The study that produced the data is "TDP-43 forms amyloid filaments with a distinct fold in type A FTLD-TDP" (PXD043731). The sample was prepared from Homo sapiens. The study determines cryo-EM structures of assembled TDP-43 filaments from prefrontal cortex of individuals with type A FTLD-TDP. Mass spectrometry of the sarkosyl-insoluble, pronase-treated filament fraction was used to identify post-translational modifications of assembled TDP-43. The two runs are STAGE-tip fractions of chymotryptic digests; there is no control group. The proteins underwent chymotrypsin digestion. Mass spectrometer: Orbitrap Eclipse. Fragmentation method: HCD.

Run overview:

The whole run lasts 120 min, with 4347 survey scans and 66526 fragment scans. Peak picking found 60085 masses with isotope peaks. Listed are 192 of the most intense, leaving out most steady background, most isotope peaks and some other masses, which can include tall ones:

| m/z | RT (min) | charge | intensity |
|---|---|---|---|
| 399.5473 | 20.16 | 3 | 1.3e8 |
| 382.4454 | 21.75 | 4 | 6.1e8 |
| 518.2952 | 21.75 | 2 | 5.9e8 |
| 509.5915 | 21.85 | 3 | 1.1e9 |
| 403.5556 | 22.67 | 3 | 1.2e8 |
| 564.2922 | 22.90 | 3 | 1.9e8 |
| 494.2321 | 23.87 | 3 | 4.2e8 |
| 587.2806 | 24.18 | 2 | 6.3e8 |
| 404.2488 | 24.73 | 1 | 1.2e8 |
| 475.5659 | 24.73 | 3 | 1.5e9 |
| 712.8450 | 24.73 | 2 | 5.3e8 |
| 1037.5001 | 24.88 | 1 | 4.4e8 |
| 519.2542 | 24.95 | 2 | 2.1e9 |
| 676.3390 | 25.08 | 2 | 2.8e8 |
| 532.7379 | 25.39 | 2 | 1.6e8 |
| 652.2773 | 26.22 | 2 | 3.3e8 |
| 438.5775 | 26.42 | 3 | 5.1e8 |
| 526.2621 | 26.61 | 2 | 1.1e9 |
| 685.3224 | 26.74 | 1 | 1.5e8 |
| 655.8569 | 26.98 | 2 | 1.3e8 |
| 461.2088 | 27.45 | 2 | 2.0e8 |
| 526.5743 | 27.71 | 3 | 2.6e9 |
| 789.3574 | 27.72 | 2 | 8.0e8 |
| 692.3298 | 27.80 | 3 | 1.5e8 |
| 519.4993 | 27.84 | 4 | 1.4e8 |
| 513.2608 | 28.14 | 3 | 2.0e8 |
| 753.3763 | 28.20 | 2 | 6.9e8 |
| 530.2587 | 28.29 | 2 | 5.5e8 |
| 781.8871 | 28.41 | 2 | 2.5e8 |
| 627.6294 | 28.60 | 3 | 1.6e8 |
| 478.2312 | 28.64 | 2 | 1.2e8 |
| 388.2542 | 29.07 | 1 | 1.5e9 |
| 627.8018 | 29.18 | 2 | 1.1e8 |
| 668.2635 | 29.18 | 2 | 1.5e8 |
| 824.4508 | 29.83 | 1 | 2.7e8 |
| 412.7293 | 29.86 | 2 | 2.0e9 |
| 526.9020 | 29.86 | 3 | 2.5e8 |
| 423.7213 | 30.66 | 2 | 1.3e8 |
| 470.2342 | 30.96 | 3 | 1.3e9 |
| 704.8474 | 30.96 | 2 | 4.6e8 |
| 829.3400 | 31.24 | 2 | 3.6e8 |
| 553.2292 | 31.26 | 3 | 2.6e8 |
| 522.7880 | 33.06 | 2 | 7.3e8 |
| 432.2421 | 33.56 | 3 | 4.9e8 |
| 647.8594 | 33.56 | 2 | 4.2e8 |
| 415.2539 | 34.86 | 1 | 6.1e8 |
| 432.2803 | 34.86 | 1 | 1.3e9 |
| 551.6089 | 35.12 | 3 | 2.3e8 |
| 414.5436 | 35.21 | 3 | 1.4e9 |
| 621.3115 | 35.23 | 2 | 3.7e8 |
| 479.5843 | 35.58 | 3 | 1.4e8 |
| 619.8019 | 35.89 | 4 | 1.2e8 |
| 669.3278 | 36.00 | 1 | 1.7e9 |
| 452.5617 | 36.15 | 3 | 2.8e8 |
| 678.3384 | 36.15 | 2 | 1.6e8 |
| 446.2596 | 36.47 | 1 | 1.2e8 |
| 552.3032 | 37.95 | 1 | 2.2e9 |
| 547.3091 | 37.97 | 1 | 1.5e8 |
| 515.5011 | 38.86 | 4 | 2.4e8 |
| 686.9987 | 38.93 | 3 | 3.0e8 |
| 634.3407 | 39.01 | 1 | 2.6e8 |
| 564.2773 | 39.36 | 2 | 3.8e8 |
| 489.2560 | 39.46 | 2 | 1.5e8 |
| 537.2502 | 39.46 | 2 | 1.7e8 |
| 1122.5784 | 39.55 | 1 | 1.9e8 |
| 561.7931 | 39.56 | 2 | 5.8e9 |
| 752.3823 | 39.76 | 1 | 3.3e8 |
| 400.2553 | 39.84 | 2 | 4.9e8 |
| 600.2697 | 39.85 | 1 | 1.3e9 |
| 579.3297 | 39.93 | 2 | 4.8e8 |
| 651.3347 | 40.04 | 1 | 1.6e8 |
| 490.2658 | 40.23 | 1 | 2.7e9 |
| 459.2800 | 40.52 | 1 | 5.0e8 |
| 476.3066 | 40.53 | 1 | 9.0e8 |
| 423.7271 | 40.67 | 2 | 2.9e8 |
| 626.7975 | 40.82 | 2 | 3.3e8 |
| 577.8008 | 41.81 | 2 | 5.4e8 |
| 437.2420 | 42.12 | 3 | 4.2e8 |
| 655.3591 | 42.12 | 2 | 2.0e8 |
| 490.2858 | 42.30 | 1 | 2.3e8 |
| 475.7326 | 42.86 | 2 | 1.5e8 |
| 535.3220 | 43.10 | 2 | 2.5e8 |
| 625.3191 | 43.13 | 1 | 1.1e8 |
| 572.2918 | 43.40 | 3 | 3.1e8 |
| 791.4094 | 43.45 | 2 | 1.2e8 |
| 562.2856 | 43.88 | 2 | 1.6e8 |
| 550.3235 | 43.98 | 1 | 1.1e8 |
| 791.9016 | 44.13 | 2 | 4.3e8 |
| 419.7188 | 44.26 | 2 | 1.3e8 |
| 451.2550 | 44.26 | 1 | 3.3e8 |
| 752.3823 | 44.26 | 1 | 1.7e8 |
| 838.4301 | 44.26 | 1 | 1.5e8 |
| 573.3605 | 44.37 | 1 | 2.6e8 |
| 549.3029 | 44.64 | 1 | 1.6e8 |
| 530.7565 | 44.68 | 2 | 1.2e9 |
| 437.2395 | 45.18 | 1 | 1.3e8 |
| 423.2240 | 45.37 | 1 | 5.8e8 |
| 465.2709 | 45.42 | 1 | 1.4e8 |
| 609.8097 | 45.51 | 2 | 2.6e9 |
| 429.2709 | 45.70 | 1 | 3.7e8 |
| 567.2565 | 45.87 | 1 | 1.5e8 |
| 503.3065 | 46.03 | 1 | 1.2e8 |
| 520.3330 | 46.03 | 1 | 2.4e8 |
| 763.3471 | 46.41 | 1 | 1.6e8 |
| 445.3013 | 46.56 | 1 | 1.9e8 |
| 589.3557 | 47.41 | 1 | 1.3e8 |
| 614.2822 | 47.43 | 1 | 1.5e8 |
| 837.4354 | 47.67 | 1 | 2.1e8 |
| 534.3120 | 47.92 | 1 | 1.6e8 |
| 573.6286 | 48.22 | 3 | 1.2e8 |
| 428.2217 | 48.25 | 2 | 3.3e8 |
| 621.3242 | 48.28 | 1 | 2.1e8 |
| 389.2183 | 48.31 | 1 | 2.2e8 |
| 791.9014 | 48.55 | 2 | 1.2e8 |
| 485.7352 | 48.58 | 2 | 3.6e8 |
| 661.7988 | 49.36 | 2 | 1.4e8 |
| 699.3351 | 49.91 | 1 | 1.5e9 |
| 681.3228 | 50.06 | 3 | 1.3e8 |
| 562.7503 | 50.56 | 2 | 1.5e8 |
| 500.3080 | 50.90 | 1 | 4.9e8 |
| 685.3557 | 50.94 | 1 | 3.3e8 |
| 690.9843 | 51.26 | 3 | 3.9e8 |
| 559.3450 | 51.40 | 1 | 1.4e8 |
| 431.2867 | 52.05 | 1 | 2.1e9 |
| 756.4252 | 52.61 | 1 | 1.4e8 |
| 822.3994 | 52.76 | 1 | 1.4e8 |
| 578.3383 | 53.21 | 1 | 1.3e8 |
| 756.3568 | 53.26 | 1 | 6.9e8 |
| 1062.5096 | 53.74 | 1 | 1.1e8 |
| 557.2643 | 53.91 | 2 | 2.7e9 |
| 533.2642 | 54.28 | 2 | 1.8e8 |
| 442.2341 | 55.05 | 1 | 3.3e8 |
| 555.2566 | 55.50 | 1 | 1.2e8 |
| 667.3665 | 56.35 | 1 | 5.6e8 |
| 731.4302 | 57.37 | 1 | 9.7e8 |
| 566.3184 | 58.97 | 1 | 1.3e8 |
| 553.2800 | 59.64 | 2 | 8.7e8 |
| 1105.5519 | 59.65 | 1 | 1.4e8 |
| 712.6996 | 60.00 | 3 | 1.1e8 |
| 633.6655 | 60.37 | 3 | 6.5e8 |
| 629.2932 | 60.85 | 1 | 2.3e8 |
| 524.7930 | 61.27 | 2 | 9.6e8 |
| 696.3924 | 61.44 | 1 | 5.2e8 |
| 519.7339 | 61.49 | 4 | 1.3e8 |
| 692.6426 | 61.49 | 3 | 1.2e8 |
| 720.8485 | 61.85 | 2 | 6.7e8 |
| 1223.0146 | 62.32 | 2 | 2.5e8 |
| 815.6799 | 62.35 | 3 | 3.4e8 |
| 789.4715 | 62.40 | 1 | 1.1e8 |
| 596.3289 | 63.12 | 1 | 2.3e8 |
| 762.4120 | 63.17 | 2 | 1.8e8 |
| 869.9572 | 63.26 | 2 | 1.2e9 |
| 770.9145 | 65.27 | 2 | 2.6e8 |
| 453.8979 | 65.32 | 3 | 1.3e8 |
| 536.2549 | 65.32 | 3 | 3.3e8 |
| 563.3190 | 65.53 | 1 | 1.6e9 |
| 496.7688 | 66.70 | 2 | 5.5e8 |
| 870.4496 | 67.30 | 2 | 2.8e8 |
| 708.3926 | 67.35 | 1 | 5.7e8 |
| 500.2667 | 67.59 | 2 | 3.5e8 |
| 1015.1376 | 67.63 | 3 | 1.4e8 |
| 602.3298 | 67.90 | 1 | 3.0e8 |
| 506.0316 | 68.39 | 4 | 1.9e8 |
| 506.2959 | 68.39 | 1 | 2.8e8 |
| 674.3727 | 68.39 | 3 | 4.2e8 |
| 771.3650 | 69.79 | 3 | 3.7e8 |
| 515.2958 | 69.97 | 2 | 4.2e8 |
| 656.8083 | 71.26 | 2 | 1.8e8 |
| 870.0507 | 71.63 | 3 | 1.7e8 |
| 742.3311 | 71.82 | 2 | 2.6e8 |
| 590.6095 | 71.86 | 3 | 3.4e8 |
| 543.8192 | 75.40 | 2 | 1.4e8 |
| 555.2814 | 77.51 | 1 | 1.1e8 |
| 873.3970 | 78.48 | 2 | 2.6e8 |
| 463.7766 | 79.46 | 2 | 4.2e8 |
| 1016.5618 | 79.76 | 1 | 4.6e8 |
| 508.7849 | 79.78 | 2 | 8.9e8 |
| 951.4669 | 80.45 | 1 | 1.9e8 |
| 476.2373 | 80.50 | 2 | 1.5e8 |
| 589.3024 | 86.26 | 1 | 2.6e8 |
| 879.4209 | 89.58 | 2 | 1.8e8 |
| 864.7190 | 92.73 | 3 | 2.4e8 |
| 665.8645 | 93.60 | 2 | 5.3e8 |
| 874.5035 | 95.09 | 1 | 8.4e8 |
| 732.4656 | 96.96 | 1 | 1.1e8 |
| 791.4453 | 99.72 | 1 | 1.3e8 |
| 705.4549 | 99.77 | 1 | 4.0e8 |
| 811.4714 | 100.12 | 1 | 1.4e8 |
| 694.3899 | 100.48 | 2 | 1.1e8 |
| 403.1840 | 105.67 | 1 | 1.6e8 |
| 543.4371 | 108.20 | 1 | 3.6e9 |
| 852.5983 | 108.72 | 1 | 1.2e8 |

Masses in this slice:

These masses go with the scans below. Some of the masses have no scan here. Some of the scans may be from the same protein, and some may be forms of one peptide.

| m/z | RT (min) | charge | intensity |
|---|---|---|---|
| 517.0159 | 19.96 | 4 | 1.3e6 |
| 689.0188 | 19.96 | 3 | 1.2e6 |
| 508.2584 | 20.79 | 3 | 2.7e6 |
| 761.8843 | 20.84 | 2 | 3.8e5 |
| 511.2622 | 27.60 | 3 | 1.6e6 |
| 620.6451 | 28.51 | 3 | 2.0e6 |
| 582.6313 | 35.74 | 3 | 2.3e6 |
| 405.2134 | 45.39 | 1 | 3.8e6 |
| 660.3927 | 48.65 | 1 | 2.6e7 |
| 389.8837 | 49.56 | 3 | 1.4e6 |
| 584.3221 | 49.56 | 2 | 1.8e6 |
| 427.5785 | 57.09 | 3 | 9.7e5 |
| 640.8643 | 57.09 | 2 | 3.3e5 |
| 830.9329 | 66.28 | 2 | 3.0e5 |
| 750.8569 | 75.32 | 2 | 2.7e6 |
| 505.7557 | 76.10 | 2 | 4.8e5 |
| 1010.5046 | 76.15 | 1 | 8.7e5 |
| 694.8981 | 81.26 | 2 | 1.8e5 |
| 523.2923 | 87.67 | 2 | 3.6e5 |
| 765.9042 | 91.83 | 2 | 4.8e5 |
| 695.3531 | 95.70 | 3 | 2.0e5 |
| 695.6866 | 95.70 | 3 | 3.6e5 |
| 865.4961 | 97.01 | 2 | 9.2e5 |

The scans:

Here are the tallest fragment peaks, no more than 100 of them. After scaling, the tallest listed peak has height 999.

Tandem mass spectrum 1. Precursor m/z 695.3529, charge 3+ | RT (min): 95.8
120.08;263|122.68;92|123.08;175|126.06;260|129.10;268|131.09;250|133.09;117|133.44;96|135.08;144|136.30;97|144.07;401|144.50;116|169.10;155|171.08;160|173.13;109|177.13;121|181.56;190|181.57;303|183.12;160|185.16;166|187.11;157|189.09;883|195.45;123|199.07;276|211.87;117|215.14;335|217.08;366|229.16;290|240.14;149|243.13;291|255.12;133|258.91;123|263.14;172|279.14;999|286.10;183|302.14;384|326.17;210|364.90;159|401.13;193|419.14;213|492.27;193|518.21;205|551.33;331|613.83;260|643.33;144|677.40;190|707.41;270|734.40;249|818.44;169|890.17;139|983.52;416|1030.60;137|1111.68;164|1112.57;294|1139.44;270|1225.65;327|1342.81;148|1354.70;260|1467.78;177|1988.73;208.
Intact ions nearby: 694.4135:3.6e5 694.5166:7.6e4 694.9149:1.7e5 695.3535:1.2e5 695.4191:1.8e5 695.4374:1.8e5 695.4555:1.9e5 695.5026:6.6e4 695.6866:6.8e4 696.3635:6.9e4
Fragment ions: 551.33 y4, 707.41 y6 +GV, 983.52 y8 +FE, 492.27 y8^2, 1112.57 y9 +E, 1225.65 y10 +L, 1354.70 y11 +E, 1467.78 y12 +L, 734.40 y12^2, 217.08 b2 +DT, 419.14 b4 +SD, 518.21 b5 +V, 818.44 y7-18, 199.07 b2-18, 286.10 b3-18, 401.13 b4-18, 189.09 a2, 302.14 int SDV, 120.08 F immonium
What it could be: {"DTSDVVLELEFEGVKEKF": 0.99}
Protein: V-type proton ATPase catalytic subunit A (ATP6V1A, P38606)

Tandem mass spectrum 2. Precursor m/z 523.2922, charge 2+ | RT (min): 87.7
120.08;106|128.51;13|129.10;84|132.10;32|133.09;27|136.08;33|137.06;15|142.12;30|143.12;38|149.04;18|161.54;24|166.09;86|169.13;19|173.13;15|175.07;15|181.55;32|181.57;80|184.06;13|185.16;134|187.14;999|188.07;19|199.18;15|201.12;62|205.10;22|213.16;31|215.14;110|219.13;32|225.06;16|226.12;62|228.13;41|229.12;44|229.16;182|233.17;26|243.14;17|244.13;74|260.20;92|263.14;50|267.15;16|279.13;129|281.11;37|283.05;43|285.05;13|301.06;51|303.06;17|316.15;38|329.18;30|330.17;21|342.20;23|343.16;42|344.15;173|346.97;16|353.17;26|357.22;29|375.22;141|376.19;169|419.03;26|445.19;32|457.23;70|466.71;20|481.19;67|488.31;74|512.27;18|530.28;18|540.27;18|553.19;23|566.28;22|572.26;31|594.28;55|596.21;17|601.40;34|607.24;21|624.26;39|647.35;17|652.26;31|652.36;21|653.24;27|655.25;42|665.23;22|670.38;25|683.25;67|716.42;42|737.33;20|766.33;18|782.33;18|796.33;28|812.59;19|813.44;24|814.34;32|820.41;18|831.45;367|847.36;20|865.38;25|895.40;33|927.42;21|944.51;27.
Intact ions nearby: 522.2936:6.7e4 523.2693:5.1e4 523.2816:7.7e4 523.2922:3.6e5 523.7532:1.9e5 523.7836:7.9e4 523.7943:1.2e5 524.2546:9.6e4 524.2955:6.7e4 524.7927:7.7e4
Fragment ions: 132.10 y1 +L, 260.20 y2 +K, 375.22 y3 +D, 488.31 y4 +I, 601.40 y5 +L, 716.42 y6 +D, 831.45 y7 +D, 215.14 b2 +TI, 330.17 b3 +D, 445.19 b4 +D, 357.22 y3-18, 813.44 y7-18, 540.27 b5-18, 187.14 a2, 342.20 int DLI, 344.15 int IDD, 457.23 int IDDL
What it could be: {"TIDDLIDKL": 0.99}
Protein: Palmitoyl-protein thioesterase ABHD10, mitochondrial (ABHD10, Q9NUJ1)

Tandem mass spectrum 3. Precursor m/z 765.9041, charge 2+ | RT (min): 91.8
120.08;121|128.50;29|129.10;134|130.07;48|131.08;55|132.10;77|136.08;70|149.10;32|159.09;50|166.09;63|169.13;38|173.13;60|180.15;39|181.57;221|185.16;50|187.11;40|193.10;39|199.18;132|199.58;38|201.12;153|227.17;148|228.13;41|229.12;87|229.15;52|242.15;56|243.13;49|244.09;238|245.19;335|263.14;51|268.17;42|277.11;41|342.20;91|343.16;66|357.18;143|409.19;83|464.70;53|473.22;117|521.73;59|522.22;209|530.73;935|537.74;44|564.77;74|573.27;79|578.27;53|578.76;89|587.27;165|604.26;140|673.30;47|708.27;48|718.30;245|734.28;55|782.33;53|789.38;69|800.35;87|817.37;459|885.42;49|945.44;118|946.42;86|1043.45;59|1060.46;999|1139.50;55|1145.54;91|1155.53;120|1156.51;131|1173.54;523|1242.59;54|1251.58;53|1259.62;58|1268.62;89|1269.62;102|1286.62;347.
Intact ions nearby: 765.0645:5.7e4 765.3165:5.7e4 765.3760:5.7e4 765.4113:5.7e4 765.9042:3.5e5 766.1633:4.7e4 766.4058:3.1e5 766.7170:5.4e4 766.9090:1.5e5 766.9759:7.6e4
Fragment ions: 132.10 y1 +L, 245.19 y2 +L, 604.26 b6, 718.30 b7 +N, 817.37 b8 +V, 409.19 b8^2, 945.44 b9 +Q, 473.22 b9^2, 1060.46 b10 +D, 530.73 b10^2, 1173.54 b11 +L, 587.27 b11^2, 1286.62 b12 +L, 227.17 y2-18, 800.35 b8-17, 464.70 b9-17^2, 521.73 b10-18^2, 522.22 b10-17^2, 1155.53 b11-18, 1156.51 b11-17, 578.27 b11-18^2, 578.76 b11-17^2, 1268.62 b12-18, 789.38 a8, 1145.54 a11, 201.12 int DL-28, 228.13 int VQ, 229.12 int DL, 244.09 int EN, 342.20 int DLL, 343.16 int ENV, 357.18 int QDL, 1269.62 b12-18 13C
What it could be: {"SGDKSENVQDLLLL": 0.99}
Protein: Heat shock cognate 71 kDa protein (HSPA8, P11142)

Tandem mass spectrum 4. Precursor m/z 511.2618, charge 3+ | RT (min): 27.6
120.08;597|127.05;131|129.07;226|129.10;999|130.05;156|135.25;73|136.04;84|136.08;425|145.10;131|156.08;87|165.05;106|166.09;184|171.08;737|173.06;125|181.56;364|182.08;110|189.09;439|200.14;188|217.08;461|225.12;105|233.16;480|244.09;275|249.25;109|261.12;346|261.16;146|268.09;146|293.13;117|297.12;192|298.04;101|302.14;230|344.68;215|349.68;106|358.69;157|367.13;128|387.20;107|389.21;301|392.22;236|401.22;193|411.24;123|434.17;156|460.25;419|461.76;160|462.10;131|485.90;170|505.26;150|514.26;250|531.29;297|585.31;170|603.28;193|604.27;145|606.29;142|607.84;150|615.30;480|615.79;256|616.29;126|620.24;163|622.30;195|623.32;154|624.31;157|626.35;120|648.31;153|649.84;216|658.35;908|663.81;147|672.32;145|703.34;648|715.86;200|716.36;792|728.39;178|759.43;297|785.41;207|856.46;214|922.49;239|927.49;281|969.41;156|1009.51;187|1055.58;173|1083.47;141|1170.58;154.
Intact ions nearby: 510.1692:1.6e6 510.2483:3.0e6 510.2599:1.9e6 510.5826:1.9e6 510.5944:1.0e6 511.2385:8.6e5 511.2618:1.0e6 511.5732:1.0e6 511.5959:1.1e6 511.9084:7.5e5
Fragment ions: 261.12 y2 +NQ, 389.21 y3 +K, 460.25 y4 +A, 531.29 y5 +A, 703.34 y7 +GD, 658.35 y12^2, 715.86 y13^2 +D, 217.08 b2 +TD, 603.28 b5 +TER, 302.14 b5^2, 716.36 b6 +L, 358.69 b6^2, 129.07 y1-18, 130.05 y1-17, 244.09 y2-17, 514.26 y5-17, 649.84 y12-17^2, 293.13 b5-18^2, 349.68 b6-18^2, 189.09 a2, 505.26 prec-18^3, 387.20 int TER
What it could be: {"TDTERLIGDAAKNQ": 0.99}
Protein: Heat shock cognate 71 kDa protein (HSPA8, P11142) (or a close relative)

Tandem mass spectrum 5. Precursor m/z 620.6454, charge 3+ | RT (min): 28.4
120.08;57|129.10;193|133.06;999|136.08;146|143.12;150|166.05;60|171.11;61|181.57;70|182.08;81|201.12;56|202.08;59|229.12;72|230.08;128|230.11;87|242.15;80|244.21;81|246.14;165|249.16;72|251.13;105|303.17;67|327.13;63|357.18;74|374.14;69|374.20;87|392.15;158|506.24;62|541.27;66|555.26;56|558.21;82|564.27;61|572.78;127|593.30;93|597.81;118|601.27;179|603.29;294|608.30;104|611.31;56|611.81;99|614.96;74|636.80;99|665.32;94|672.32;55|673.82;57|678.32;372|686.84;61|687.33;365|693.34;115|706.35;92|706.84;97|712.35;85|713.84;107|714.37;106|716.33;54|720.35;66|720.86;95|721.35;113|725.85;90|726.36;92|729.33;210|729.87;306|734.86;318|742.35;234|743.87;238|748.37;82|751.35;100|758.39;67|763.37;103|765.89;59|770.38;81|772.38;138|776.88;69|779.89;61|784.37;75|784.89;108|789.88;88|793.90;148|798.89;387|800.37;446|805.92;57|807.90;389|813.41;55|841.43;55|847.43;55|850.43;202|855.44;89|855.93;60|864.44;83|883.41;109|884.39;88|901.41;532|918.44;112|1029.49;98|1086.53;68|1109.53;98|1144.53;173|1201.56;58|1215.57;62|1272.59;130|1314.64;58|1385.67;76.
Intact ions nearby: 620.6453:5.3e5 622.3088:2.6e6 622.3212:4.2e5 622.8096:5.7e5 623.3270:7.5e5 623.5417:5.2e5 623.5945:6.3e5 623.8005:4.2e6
Fragment ions: 133.06 y1 +N, 246.14 y2 +L, 303.17 y3 +G, 374.20 y4 +A, 230.08 b2 +ND, 601.27 b5 +SQR, 729.33 b6 +Q, 800.37 b7 +A, 901.41 b8 +T, 1029.49 b9 +K, 1144.53 b10 +D, 1215.57 b11 +A, 608.30 b11^2, 1272.59 b12 +G, 636.80 b12^2, 687.33 b13^2 +T, 743.87 b14^2 +I, 807.90 b16^2 +AG, 864.44 b17^2 +L, 229.12 y2-17, 357.18 y4-17, 813.41 y9-18, 883.41 b8-18, 884.39 b8-17, 564.27 b10-17^2, 678.32 b13-18^2, 734.86 b14-18^2, 770.38 b15-18^2, 798.89 b16-18^2, 855.44 b17-18^2, 855.93 b17-17^2, 202.08 a2, 772.38 a7, 614.96 prec-17^3, 143.12 int GL-28, 171.11 int GL, 230.11 int AGT, 242.15 int IAG
What it could be: {"NDSQRQATKDAGTIAGLN": 0.99}
Protein: Heat shock cognate 71 kDa protein (HSPA8, P11142)

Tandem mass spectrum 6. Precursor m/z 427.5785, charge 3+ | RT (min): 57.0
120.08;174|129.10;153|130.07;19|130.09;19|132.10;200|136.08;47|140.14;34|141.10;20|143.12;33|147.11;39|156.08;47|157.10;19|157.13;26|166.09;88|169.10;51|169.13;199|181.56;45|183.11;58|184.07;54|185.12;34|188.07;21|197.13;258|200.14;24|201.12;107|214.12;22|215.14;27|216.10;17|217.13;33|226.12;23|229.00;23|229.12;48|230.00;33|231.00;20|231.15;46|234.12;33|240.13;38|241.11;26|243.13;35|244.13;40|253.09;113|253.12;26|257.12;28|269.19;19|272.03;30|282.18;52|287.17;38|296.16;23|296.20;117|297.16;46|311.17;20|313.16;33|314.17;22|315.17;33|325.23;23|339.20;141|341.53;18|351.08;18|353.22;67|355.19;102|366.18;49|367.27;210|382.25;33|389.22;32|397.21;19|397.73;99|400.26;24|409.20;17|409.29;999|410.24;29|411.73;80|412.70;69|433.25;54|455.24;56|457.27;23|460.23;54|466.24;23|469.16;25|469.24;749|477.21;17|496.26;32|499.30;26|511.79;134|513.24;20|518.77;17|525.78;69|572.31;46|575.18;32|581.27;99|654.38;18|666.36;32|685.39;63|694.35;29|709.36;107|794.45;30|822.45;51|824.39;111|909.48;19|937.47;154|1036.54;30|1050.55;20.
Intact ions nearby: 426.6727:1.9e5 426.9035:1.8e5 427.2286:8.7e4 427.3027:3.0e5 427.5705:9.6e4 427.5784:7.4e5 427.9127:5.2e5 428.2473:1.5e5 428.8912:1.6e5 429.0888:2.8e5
Fragment ions: 132.10 y1 +L, 229.12 b2 +LD, 572.31 b5 +KSQ, 685.39 b6 +I, 822.45 b7 +H, 411.73 b7^2, 937.47 b8 +D, 469.24 b8^2, 1050.55 b9 +I, 525.78 b9^2, 410.24 y7-18^2, 339.20 b3-18, 460.23 b8-18^2, 201.12 a2, 794.45 a7, 909.48 a8, 366.18 int IHD, 457.27 int KSQI, 466.24 int SQIH
What it could be: {"LDKSQIHDIVL": 0.99}
Protein: Heat shock cognate 71 kDa protein (HSPA8, P11142)

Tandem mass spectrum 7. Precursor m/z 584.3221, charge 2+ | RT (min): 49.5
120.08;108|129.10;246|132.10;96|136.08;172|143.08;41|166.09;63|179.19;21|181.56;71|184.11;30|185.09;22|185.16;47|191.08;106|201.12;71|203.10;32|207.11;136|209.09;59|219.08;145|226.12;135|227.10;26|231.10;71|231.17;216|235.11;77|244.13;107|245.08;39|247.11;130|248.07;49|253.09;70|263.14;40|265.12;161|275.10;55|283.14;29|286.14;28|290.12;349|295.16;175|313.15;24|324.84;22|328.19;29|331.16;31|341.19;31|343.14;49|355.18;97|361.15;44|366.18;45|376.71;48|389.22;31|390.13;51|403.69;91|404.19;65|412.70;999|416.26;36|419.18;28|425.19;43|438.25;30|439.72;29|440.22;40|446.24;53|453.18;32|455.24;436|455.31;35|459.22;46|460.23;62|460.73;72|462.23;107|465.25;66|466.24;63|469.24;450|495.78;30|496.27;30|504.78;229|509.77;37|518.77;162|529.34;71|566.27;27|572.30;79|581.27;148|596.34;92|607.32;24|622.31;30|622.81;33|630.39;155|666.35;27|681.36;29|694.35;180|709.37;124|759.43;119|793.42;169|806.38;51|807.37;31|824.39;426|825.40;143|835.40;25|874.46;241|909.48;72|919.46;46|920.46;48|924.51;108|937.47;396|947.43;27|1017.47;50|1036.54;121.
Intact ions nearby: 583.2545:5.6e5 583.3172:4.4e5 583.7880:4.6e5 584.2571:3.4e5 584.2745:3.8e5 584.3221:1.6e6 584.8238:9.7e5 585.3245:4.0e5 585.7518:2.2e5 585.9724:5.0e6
Compared with scan 6, this peptide measures about 113.08 Da lighter. Recurring here: scan 6's y1. Shifted by that mass, divided by the ion's charge: scan 6's b5 to 459.22 (b4 here), b6 to 572.30 (b5 here), b7 to 709.37 (b6 here), b7^2 to 355.18 (b6^2 here), b8 to 824.39 (b7 here).
Fragment ions: 132.10 y1 +L, 231.17 y2 +V, 596.34 y5 +HDI, 924.51 y8 +SQI, 244.13 b2 +DK, 331.16 b3 +S, 459.22 b4 +Q, 572.30 b5 +I, 709.37 b6 +H, 355.18 b6^2, 824.39 b7 +D, 412.70 b7^2, 937.47 b8 +I, 469.24 b8^2, 1036.54 b9 +V, 518.77 b9^2, 226.12 b2-18, 227.10 b2-17, 313.15 b3-18, 806.38 b7-18, 807.37 b7-17, 403.69 b7-18^2, 919.46 b8-18, 460.23 b8-18^2, 460.73 b8-17^2, 509.77 b9-18^2, 681.36 a6, 909.48 a8, 253.09 int HD, 328.19 int DIV, 366.18 int IHD, 465.25 int HDIV, 466.24 int SQIH, 920.46 b8-18 13C
What it could be: {"DKSQIHDIVL": 0.99}
Protein: Heat shock cognate 71 kDa protein (HSPA8, P11142)

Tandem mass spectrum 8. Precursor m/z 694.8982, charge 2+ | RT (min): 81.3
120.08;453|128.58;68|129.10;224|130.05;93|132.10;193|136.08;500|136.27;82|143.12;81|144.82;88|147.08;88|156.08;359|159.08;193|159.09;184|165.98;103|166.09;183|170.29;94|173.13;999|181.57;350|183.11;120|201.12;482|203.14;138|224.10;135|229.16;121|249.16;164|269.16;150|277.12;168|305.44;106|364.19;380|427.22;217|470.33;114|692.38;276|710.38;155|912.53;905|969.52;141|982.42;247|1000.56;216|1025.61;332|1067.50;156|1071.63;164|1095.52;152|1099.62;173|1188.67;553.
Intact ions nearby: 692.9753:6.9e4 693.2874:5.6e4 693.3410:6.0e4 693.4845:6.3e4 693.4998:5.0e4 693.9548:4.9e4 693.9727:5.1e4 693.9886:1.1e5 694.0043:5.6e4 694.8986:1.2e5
Fragment ions: 132.10 y1 +L, 203.14 y2 +A, 912.53 y9, 1025.61 y10 +I, 1188.67 y11 +Y, 201.12 b2 +SI, 364.19 b3 +Y, 1000.56 b9, 1099.62 b10 +V, 183.11 b2-18, 173.13 a2, 1071.63 a10, 159.08 int SA, 136.08 Y immonium
What it could be: {"SIYIPRGVNVSAL": 0.99}
Protein: V-type proton ATPase catalytic subunit A (ATP6V1A, P38606)

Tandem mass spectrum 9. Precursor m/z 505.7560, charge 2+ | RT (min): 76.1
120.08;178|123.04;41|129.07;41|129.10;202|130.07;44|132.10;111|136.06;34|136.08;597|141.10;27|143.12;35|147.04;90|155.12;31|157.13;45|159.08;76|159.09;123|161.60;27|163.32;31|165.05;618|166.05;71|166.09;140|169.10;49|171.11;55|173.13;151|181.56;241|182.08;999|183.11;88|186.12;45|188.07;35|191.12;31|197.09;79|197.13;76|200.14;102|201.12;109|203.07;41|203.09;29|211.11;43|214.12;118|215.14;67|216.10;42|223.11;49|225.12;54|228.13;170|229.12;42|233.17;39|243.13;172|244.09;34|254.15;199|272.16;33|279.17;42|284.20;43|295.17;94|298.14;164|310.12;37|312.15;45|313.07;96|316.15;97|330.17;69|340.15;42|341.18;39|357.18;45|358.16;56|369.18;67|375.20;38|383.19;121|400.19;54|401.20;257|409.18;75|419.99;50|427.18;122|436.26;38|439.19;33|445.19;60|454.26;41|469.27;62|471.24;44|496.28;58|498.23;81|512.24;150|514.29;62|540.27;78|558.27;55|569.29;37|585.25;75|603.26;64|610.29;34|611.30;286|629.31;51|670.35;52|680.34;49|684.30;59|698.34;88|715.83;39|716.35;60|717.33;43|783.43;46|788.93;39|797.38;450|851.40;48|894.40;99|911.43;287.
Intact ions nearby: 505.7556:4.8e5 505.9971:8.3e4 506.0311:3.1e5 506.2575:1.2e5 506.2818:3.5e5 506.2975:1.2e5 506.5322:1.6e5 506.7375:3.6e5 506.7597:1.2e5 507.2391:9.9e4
Fragment ions: 182.08 y1 +Y, 295.17 y2 +L, 159.08 b2 +AS, 272.16 b3 +I, 401.20 b4 +E, 514.29 b5 +I, 629.31 b6 +D, 716.35 b7 +S, 254.15 b3-18, 383.19 b4-18, 496.28 b5-18, 611.30 b6-18, 698.34 b7-18, 298.14 int IDS-18, 312.15 int SIE-18, 316.15 int IDS, 330.17 int SIE, 340.15 int EID-18, 358.16 int EID, 445.19 int EIDS, 136.08 Y immonium
What it could be: {"ASIEIDSLY": 0.99}
Protein: Heat shock cognate 71 kDa protein (HSPA8, P11142) (or a close relative)

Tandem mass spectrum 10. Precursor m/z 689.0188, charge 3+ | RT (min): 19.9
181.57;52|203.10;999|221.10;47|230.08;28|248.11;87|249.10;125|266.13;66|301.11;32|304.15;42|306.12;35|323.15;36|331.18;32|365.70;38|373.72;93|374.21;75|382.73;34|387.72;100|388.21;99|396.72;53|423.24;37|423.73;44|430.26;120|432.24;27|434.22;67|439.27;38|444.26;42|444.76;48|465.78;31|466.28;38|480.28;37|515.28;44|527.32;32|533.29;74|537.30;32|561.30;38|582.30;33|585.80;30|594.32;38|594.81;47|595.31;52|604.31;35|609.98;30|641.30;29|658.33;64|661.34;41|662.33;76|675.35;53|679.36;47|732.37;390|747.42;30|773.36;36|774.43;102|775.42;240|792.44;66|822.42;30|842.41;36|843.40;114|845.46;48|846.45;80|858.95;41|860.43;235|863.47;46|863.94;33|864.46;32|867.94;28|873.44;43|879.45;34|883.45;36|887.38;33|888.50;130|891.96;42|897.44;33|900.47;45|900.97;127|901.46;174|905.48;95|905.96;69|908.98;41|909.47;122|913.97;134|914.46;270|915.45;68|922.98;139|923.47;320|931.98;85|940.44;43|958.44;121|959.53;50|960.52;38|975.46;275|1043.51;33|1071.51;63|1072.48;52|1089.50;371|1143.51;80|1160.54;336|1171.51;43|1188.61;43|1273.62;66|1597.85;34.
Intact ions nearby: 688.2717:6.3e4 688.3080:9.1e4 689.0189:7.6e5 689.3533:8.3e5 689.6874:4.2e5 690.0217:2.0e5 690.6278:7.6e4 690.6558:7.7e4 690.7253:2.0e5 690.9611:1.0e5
Fragment ions: 203.10 y2 +PS, 304.15 y3 +T, 561.30 y5 +RT, 675.35 y6 +N, 732.37 y7 +G, 860.43 y8 +Q, 975.46 y9 +D, 1089.50 y10 +N, 1160.54 y11 +A, 1273.62 y12 +I, 900.47 y17^2, 266.13 b2 +QH, 323.15 b3 +G, 679.36 b6 +KVE, 792.44 b7 +I, 396.72 b7^2, 931.98 b17^2, 842.41 y8-18, 843.40 y8-17, 1143.51 y11-17, 891.96 y17-17^2, 248.11 b2-18, 249.10 b2-17, 306.12 b3-17, 434.22 b4-17, 533.29 b5-17, 661.34 b6-18, 662.33 b6-17, 331.18 b6-18^2, 774.43 b7-18, 775.42 b7-17, 387.72 b7-18^2, 388.21 b7-17^2, 888.50 b8-17, 444.26 b8-18^2, 444.76 b8-17^2, 480.28 b9-17^2, 537.30 b10-17^2, 1188.61 b11-17, 594.32 b11-18^2, 594.81 b11-17^2, 822.42 b15-17^2, 922.98 b17-18^2, 923.47 b17-17^2, 230.08 int ND, 301.11 int AND, 595.31 b11-17^2 13C
What it could be: {"QHGKVEIIANDQGNRTTPS": 0.99}
Protein: Heat shock cognate 71 kDa protein (HSPA8, P11142) (or a close relative)

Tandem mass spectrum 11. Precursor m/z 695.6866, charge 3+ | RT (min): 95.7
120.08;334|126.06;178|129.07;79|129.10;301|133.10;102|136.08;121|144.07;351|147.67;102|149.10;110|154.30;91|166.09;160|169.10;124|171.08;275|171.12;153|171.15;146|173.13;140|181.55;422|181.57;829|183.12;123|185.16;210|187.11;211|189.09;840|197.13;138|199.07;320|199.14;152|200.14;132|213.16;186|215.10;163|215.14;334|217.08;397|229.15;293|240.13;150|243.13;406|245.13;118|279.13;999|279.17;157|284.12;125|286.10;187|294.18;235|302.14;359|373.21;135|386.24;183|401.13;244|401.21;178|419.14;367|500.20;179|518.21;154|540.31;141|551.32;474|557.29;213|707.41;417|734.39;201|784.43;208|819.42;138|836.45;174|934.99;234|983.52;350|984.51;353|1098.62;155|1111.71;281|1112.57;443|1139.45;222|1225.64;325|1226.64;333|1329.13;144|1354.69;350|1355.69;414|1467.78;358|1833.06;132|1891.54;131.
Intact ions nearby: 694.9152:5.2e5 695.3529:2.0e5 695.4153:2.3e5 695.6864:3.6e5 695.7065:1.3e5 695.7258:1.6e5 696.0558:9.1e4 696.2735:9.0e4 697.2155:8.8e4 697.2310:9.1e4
Fragment ions: 166.09 y1 +F, 294.18 y2 +K, 551.32 y4 +KE, 707.41 y6 +GV, 836.45 y7 +E, 983.52 y8 +F, 1112.57 y9 +E, 1225.64 y10 +L, 1354.69 y11 +E, 1467.78 y12 +L, 734.39 y12^2, 217.08 b2 +DT, 419.14 b4 +SD, 518.21 b5 +V, 819.42 y7-17, 199.07 b2-18, 286.10 b3-18, 401.13 b4-18, 500.20 b5-18, 189.09 a2, 302.14 int SDV, 386.24 int KEK, 401.21 int SDVV, 120.08 F immonium, 1226.64 y10 13C, 1355.69 y11 13C
What it could be: {"DTSDVVLELEFEGVKEKF at M+1": 0.99}
Protein: V-type proton ATPase catalytic subunit A (ATP6V1A, P38606)

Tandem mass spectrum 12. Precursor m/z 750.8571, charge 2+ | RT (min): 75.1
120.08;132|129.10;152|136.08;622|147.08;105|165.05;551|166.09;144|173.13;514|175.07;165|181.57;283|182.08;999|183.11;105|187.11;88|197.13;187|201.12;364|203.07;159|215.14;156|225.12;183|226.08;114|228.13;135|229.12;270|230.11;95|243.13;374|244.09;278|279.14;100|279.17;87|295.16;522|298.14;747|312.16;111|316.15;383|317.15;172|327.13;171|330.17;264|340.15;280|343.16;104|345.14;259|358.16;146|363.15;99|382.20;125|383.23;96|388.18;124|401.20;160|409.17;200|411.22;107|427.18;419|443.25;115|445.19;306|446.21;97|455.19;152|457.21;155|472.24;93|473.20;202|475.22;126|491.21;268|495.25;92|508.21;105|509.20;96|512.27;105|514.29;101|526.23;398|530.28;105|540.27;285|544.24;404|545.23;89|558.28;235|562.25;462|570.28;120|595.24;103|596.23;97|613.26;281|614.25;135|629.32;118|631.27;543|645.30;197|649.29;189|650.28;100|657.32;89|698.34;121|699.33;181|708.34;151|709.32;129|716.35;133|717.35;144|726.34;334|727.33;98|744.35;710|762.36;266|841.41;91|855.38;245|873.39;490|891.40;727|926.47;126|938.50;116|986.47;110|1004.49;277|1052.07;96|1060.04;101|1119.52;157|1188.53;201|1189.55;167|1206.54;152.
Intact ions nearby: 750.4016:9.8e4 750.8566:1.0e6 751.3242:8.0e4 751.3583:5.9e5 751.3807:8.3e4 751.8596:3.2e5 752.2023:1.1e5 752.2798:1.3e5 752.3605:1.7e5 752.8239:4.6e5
Compared with scan 9, this peptide measures about 490.20 Da heavier. Shared peaks include that scan's y1 and y2. Shifted by that mass: scan 9's b2 to 649.29 (b7 here), b3 to 762.36 (b8 here), b4 to 891.40 (b9 here), b5 to 1004.49 (b10 here), b6 to 1119.52 (b11 here).
Fragment ions: 182.08 y1 +Y, 295.16 y2 +L, 175.07 b2 +SS, 363.15 b4 +ST, 491.21 b5 +Q, 562.25 b6 +A, 649.29 b7 +S, 762.36 b8 +I, 891.40 b9 +E, 1004.49 b10 +I, 1119.52 b11 +D, 1206.54 b12 +S, 244.09 b3-18, 345.14 b4-18, 473.20 b5-18, 544.24 b6-18, 545.23 b6-17, 631.27 b7-18, 744.35 b8-18, 873.39 b9-18, 986.47 b10-18, 1188.53 b12-18, 147.08 a2, 298.14 int IDS-18, 312.16 int SIE-18, 316.15 int IDS, 317.15 int STQ, 330.17 int SIE, 340.15 int EID-18, 358.16 int EID, 388.18 int STQA, 401.20 int ASIE, 443.25 int SIEI, 445.19 int EIDS, 136.08 Y immonium
What it could be: {"SSSTQASIEIDSLY": 0.99}
Protein: Heat shock cognate 71 kDa protein (HSPA8, P11142) (or a close relative)

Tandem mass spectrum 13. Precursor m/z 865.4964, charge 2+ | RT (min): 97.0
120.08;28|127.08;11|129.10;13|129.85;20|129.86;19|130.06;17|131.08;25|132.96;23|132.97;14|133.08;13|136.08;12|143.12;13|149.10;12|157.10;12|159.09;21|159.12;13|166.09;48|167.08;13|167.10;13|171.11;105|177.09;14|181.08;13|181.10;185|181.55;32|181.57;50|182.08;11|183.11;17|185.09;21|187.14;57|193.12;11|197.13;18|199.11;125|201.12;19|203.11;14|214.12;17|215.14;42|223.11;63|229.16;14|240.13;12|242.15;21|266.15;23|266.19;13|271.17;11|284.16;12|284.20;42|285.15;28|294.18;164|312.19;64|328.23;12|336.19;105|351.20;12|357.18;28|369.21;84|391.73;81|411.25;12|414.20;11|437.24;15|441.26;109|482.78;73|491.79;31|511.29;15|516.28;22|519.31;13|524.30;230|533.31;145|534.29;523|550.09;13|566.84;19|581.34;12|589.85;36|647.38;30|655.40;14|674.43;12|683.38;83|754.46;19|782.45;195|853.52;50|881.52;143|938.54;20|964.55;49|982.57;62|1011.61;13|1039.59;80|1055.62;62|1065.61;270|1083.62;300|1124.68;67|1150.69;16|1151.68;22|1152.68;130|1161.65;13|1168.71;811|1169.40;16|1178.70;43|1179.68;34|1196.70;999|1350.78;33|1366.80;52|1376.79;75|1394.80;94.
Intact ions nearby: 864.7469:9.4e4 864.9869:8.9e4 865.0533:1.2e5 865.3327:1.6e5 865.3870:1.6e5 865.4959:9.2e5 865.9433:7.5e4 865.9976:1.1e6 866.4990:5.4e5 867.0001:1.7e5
Fragment ions: 166.09 y1 +F, 223.11 y2 +G, 336.19 y3 +I, 437.24 y4 +T, 534.29 y5 +P, 647.38 y6 +I, 683.38 b6, 782.45 b7 +V, 881.52 b8 +V, 441.26 b8^2, 982.57 b9 +T, 491.79 b9^2, 1083.62 b10 +T, 1196.70 b11 +I, 1394.80 b13 +PT, 516.28 y5-18, 964.55 b9-18, 482.78 b9-18^2, 1065.61 b10-18, 533.31 b10-18^2, 1178.70 b11-18, 1179.68 b11-17, 589.85 b11-18^2, 1376.79 b13-18, 754.46 a7, 853.52 a8, 1055.62 a10, 1168.71 a11, 1366.80 a13, 143.12 int IG-28, 171.11 int IG, 181.10 int PT-18, 183.11 int VT-18, 187.14 int TI-28, 197.13 int TI-18, 199.11 int PT, 201.12 int VT, 215.14 int TI, 242.15 int LQ, 285.15 int QVG, 294.18 int TIP-18, 312.19 int TIP, 369.21 int PTIG, 414.20 int QVGE, 120.08 F immonium
What it could be: {"RLQVGEVVTTIPTIGF": 0.99}
Protein: ADP-ribosylation factor-like protein 1 (ARL1, P40616)

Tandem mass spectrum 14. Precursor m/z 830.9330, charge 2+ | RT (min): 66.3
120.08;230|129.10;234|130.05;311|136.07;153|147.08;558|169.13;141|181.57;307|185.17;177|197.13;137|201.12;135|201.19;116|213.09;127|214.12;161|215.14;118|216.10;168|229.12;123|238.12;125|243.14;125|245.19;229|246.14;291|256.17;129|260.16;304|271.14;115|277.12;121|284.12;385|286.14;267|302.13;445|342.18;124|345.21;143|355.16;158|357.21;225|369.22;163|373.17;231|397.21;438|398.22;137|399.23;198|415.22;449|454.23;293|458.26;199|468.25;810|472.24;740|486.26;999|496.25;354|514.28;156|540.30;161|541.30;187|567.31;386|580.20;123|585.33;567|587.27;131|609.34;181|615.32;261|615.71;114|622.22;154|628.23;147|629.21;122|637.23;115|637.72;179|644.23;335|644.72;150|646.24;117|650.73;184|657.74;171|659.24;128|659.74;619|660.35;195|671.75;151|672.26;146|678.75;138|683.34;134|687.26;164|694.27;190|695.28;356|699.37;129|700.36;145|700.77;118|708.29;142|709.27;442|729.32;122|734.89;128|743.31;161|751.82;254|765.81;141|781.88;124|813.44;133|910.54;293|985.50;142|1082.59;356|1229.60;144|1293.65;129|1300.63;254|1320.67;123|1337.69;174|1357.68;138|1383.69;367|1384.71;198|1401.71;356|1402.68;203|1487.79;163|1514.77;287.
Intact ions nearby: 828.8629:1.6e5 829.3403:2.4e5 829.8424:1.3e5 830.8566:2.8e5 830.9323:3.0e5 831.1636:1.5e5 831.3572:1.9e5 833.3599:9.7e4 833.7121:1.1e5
Fragment ions: 147.08 y1 +Q, 260.16 y2 +I, 286.14 b3 +VGE, 399.23 b4 +I, 910.54 b8, 1082.59 b10 +GD, 1229.60 b11 +M[+15.9949], 615.32 b11^2, 1300.63 b12 +A, 1401.71 b13 +T, 1514.77 b14 +I, 130.05 y1-17, 243.14 y2-17, 415.22 y4-17, 1383.69 b13-18, 129.10 a2
What it could be: {"VGEIIRLEGDM[+15.9949]ATIQ": 0.99}
Protein: V-type proton ATPase catalytic subunit A (ATP6V1A, P38606)

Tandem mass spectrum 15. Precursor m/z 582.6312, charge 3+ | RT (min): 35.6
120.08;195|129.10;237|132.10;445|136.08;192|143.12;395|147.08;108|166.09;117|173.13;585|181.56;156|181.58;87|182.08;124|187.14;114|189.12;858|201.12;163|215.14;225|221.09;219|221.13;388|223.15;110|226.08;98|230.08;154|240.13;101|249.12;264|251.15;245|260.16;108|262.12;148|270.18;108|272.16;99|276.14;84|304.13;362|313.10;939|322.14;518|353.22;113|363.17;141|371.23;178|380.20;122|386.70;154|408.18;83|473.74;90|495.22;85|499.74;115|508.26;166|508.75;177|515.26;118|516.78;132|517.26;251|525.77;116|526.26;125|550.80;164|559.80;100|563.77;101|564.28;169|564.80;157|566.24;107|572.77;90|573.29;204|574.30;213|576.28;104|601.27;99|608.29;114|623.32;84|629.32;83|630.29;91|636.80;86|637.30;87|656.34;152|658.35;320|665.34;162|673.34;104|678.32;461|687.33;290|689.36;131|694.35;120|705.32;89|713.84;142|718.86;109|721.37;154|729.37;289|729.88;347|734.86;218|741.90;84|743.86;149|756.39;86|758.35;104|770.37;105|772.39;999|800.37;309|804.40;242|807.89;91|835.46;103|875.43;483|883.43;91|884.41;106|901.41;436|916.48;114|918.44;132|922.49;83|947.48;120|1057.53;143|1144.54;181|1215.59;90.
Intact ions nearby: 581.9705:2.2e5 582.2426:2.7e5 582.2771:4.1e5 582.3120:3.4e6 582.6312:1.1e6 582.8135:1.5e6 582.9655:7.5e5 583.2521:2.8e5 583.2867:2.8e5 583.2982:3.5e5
Relative to scan 5, the neutral mass is about 114.04 Da lighter. The peaks in common include that scan's b8, b10, b11, b11^2, b12^2, b13^2, b14^2 and b16^2. Shifted by that mass: that scan's y2 to 132.10 (y1 here), y3 to 189.12 (y2 here), y4 to 260.16 (y3 here).
Fragment ions: 132.10 y1 +L, 189.12 y2 +G, 260.16 y3 +A, 230.08 b2 +ND, 601.27 b5 +SQR, 800.37 b7 +QA, 901.41 b8 +T, 515.26 b9^2 +K, 1144.54 b10 +D, 572.77 b10^2, 1215.59 b11 +A, 608.29 b11^2, 636.80 b12^2 +G, 687.33 b13^2 +T, 743.86 b14^2 +I, 807.89 b16^2 +AG, 564.80 y12-17^2, 563.77 b10-18^2, 678.32 b13-18^2, 734.86 b14-18^2, 770.37 b15-18^2, 272.16 int GTI, 637.30 b12^2 13C
What it could be: {"NDSQRQATKDAGTIAGL": 0.99}
Protein: Heat shock cognate 71 kDa protein (HSPA8, P11142)

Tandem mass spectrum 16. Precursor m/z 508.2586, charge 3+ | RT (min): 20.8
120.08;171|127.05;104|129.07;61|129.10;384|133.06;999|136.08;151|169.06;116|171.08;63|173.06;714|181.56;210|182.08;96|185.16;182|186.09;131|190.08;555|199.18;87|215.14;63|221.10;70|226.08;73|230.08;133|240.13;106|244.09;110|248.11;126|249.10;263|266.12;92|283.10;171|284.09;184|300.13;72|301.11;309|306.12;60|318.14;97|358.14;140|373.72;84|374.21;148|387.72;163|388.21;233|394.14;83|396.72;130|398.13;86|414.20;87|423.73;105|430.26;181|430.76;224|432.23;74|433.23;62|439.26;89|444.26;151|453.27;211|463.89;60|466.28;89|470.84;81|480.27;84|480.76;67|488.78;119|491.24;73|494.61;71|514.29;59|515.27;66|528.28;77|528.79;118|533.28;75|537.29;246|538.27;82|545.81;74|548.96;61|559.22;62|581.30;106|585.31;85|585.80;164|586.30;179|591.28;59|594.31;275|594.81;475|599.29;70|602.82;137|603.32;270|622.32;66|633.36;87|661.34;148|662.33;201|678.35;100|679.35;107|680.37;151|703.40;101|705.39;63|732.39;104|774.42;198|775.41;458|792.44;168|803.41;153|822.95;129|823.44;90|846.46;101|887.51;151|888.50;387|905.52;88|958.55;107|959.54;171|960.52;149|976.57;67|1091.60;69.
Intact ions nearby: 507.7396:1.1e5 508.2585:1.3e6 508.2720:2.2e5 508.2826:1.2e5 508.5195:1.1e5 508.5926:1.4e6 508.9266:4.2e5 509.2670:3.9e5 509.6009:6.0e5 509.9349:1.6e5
Relative to scan 10, the neutral mass is about 542.28 Da lighter. The peaks in common include scan 10's b2, b6, b7 and b7^2. Moved by the same mass: scan 10's y7 to 190.08 (y2 here), y8 to 318.14 (y3 here).
Fragment ions: 133.06 y1 +N, 190.08 y2 +G, 318.14 y3 +Q, 266.12 b2 +QH, 679.35 b6, 792.44 b7 +I, 396.72 b7^2, 905.52 b8 +I, 453.27 b8^2, 976.57 b9 +A, 488.78 b9^2, 545.81 b10^2 +N, 603.32 b11^2 +D, 173.06 y2-17, 300.13 y3-18, 301.11 y3-17, 248.11 b2-18, 249.10 b2-17, 306.12 b3-17, 433.23 b4-18, 533.28 b5-17, 661.34 b6-18, 662.33 b6-17, 774.42 b7-18, 775.41 b7-17, 387.72 b7-18^2, 388.21 b7-17^2, 887.51 b8-18, 888.50 b8-17, 444.26 b8-18^2, 958.55 b9-18, 959.54 b9-17, 480.27 b9-17^2, 537.29 b10-17^2, 594.31 b11-18^2, 594.81 b11-17^2, 186.09 int AN, 230.08 int ND, 244.09 int DQ, 358.14 int NDQ, 414.20 int IAND
What it could be: {"QHGKVEIIANDQGN": 0.99}
Protein: Heat shock cognate 71 kDa protein (HSPA8, P11142) (or a close relative)

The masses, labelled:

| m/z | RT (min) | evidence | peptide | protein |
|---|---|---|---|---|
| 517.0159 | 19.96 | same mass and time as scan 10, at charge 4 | QHGKVEIIANDQGNRTTPS | HSPA8 (or a close relative) |
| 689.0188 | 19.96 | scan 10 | QHGKVEIIANDQGNRTTPS | HSPA8 (or a close relative) |
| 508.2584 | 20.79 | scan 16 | QHGKVEIIANDQGN | HSPA8 (or a close relative) |
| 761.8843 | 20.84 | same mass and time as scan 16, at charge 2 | QHGKVEIIANDQGN | HSPA8 (or a close relative) |
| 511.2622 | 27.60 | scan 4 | TDTERLIGDAAKNQ | HSPA8 (or a close relative) |
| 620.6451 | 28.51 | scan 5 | NDSQRQATKDAGTIAGLN | HSPA8 |
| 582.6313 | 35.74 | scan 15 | NDSQRQATKDAGTIAGL | HSPA8 |
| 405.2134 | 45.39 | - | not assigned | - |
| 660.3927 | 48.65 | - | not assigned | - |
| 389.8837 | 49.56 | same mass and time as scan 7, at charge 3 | DKSQIHDIVL | HSPA8 |
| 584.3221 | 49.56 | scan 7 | DKSQIHDIVL | HSPA8 |
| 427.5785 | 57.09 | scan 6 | LDKSQIHDIVL | HSPA8 |
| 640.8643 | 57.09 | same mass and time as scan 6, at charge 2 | LDKSQIHDIVL | HSPA8 |
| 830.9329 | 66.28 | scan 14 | VGEIIRLEGDM[+15.9949]ATIQ | ATP6V1A |
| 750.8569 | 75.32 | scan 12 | SSSTQASIEIDSLY | HSPA8 (or a close relative) |
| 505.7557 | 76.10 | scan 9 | ASIEIDSLY | HSPA8 (or a close relative) |
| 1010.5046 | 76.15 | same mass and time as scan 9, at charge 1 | ASIEIDSLY | HSPA8 (or a close relative) |
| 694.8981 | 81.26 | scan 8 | SIYIPRGVNVSAL | ATP6V1A |
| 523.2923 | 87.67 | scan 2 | TIDDLIDKL | ABHD10 |
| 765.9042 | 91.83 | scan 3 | SGDKSENVQDLLLL | HSPA8 |
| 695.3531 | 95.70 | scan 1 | DTSDVVLELEFEGVKEKF | ATP6V1A |
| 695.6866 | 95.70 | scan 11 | DTSDVVLELEFEGVKEKF at M+1 | ATP6V1A |
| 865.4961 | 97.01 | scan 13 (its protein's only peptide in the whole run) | RLQVGEVVTTIPTIGF | ARL1 (rests on one peptide) |

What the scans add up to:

- Scans 1, 8, 11 and 14: 3 peptides of V-type proton ATPase catalytic subunit A (ATP6V1A, P38606). These scans cover residues 51-65, 115-127 and 186-203 of its 617 residues.
- Scans 3, 4, 5, 6, 7, 9, 10, 12, 15 and 16: 10 peptides of Heat shock cognate 71 kDa protein (HSPA8, P11142). These scans cover residues 22-40, 45-58, 151-168, 275-288, 326-336 and 381-394 of its 646 residues. 5 of the peptides could also come from a close relative.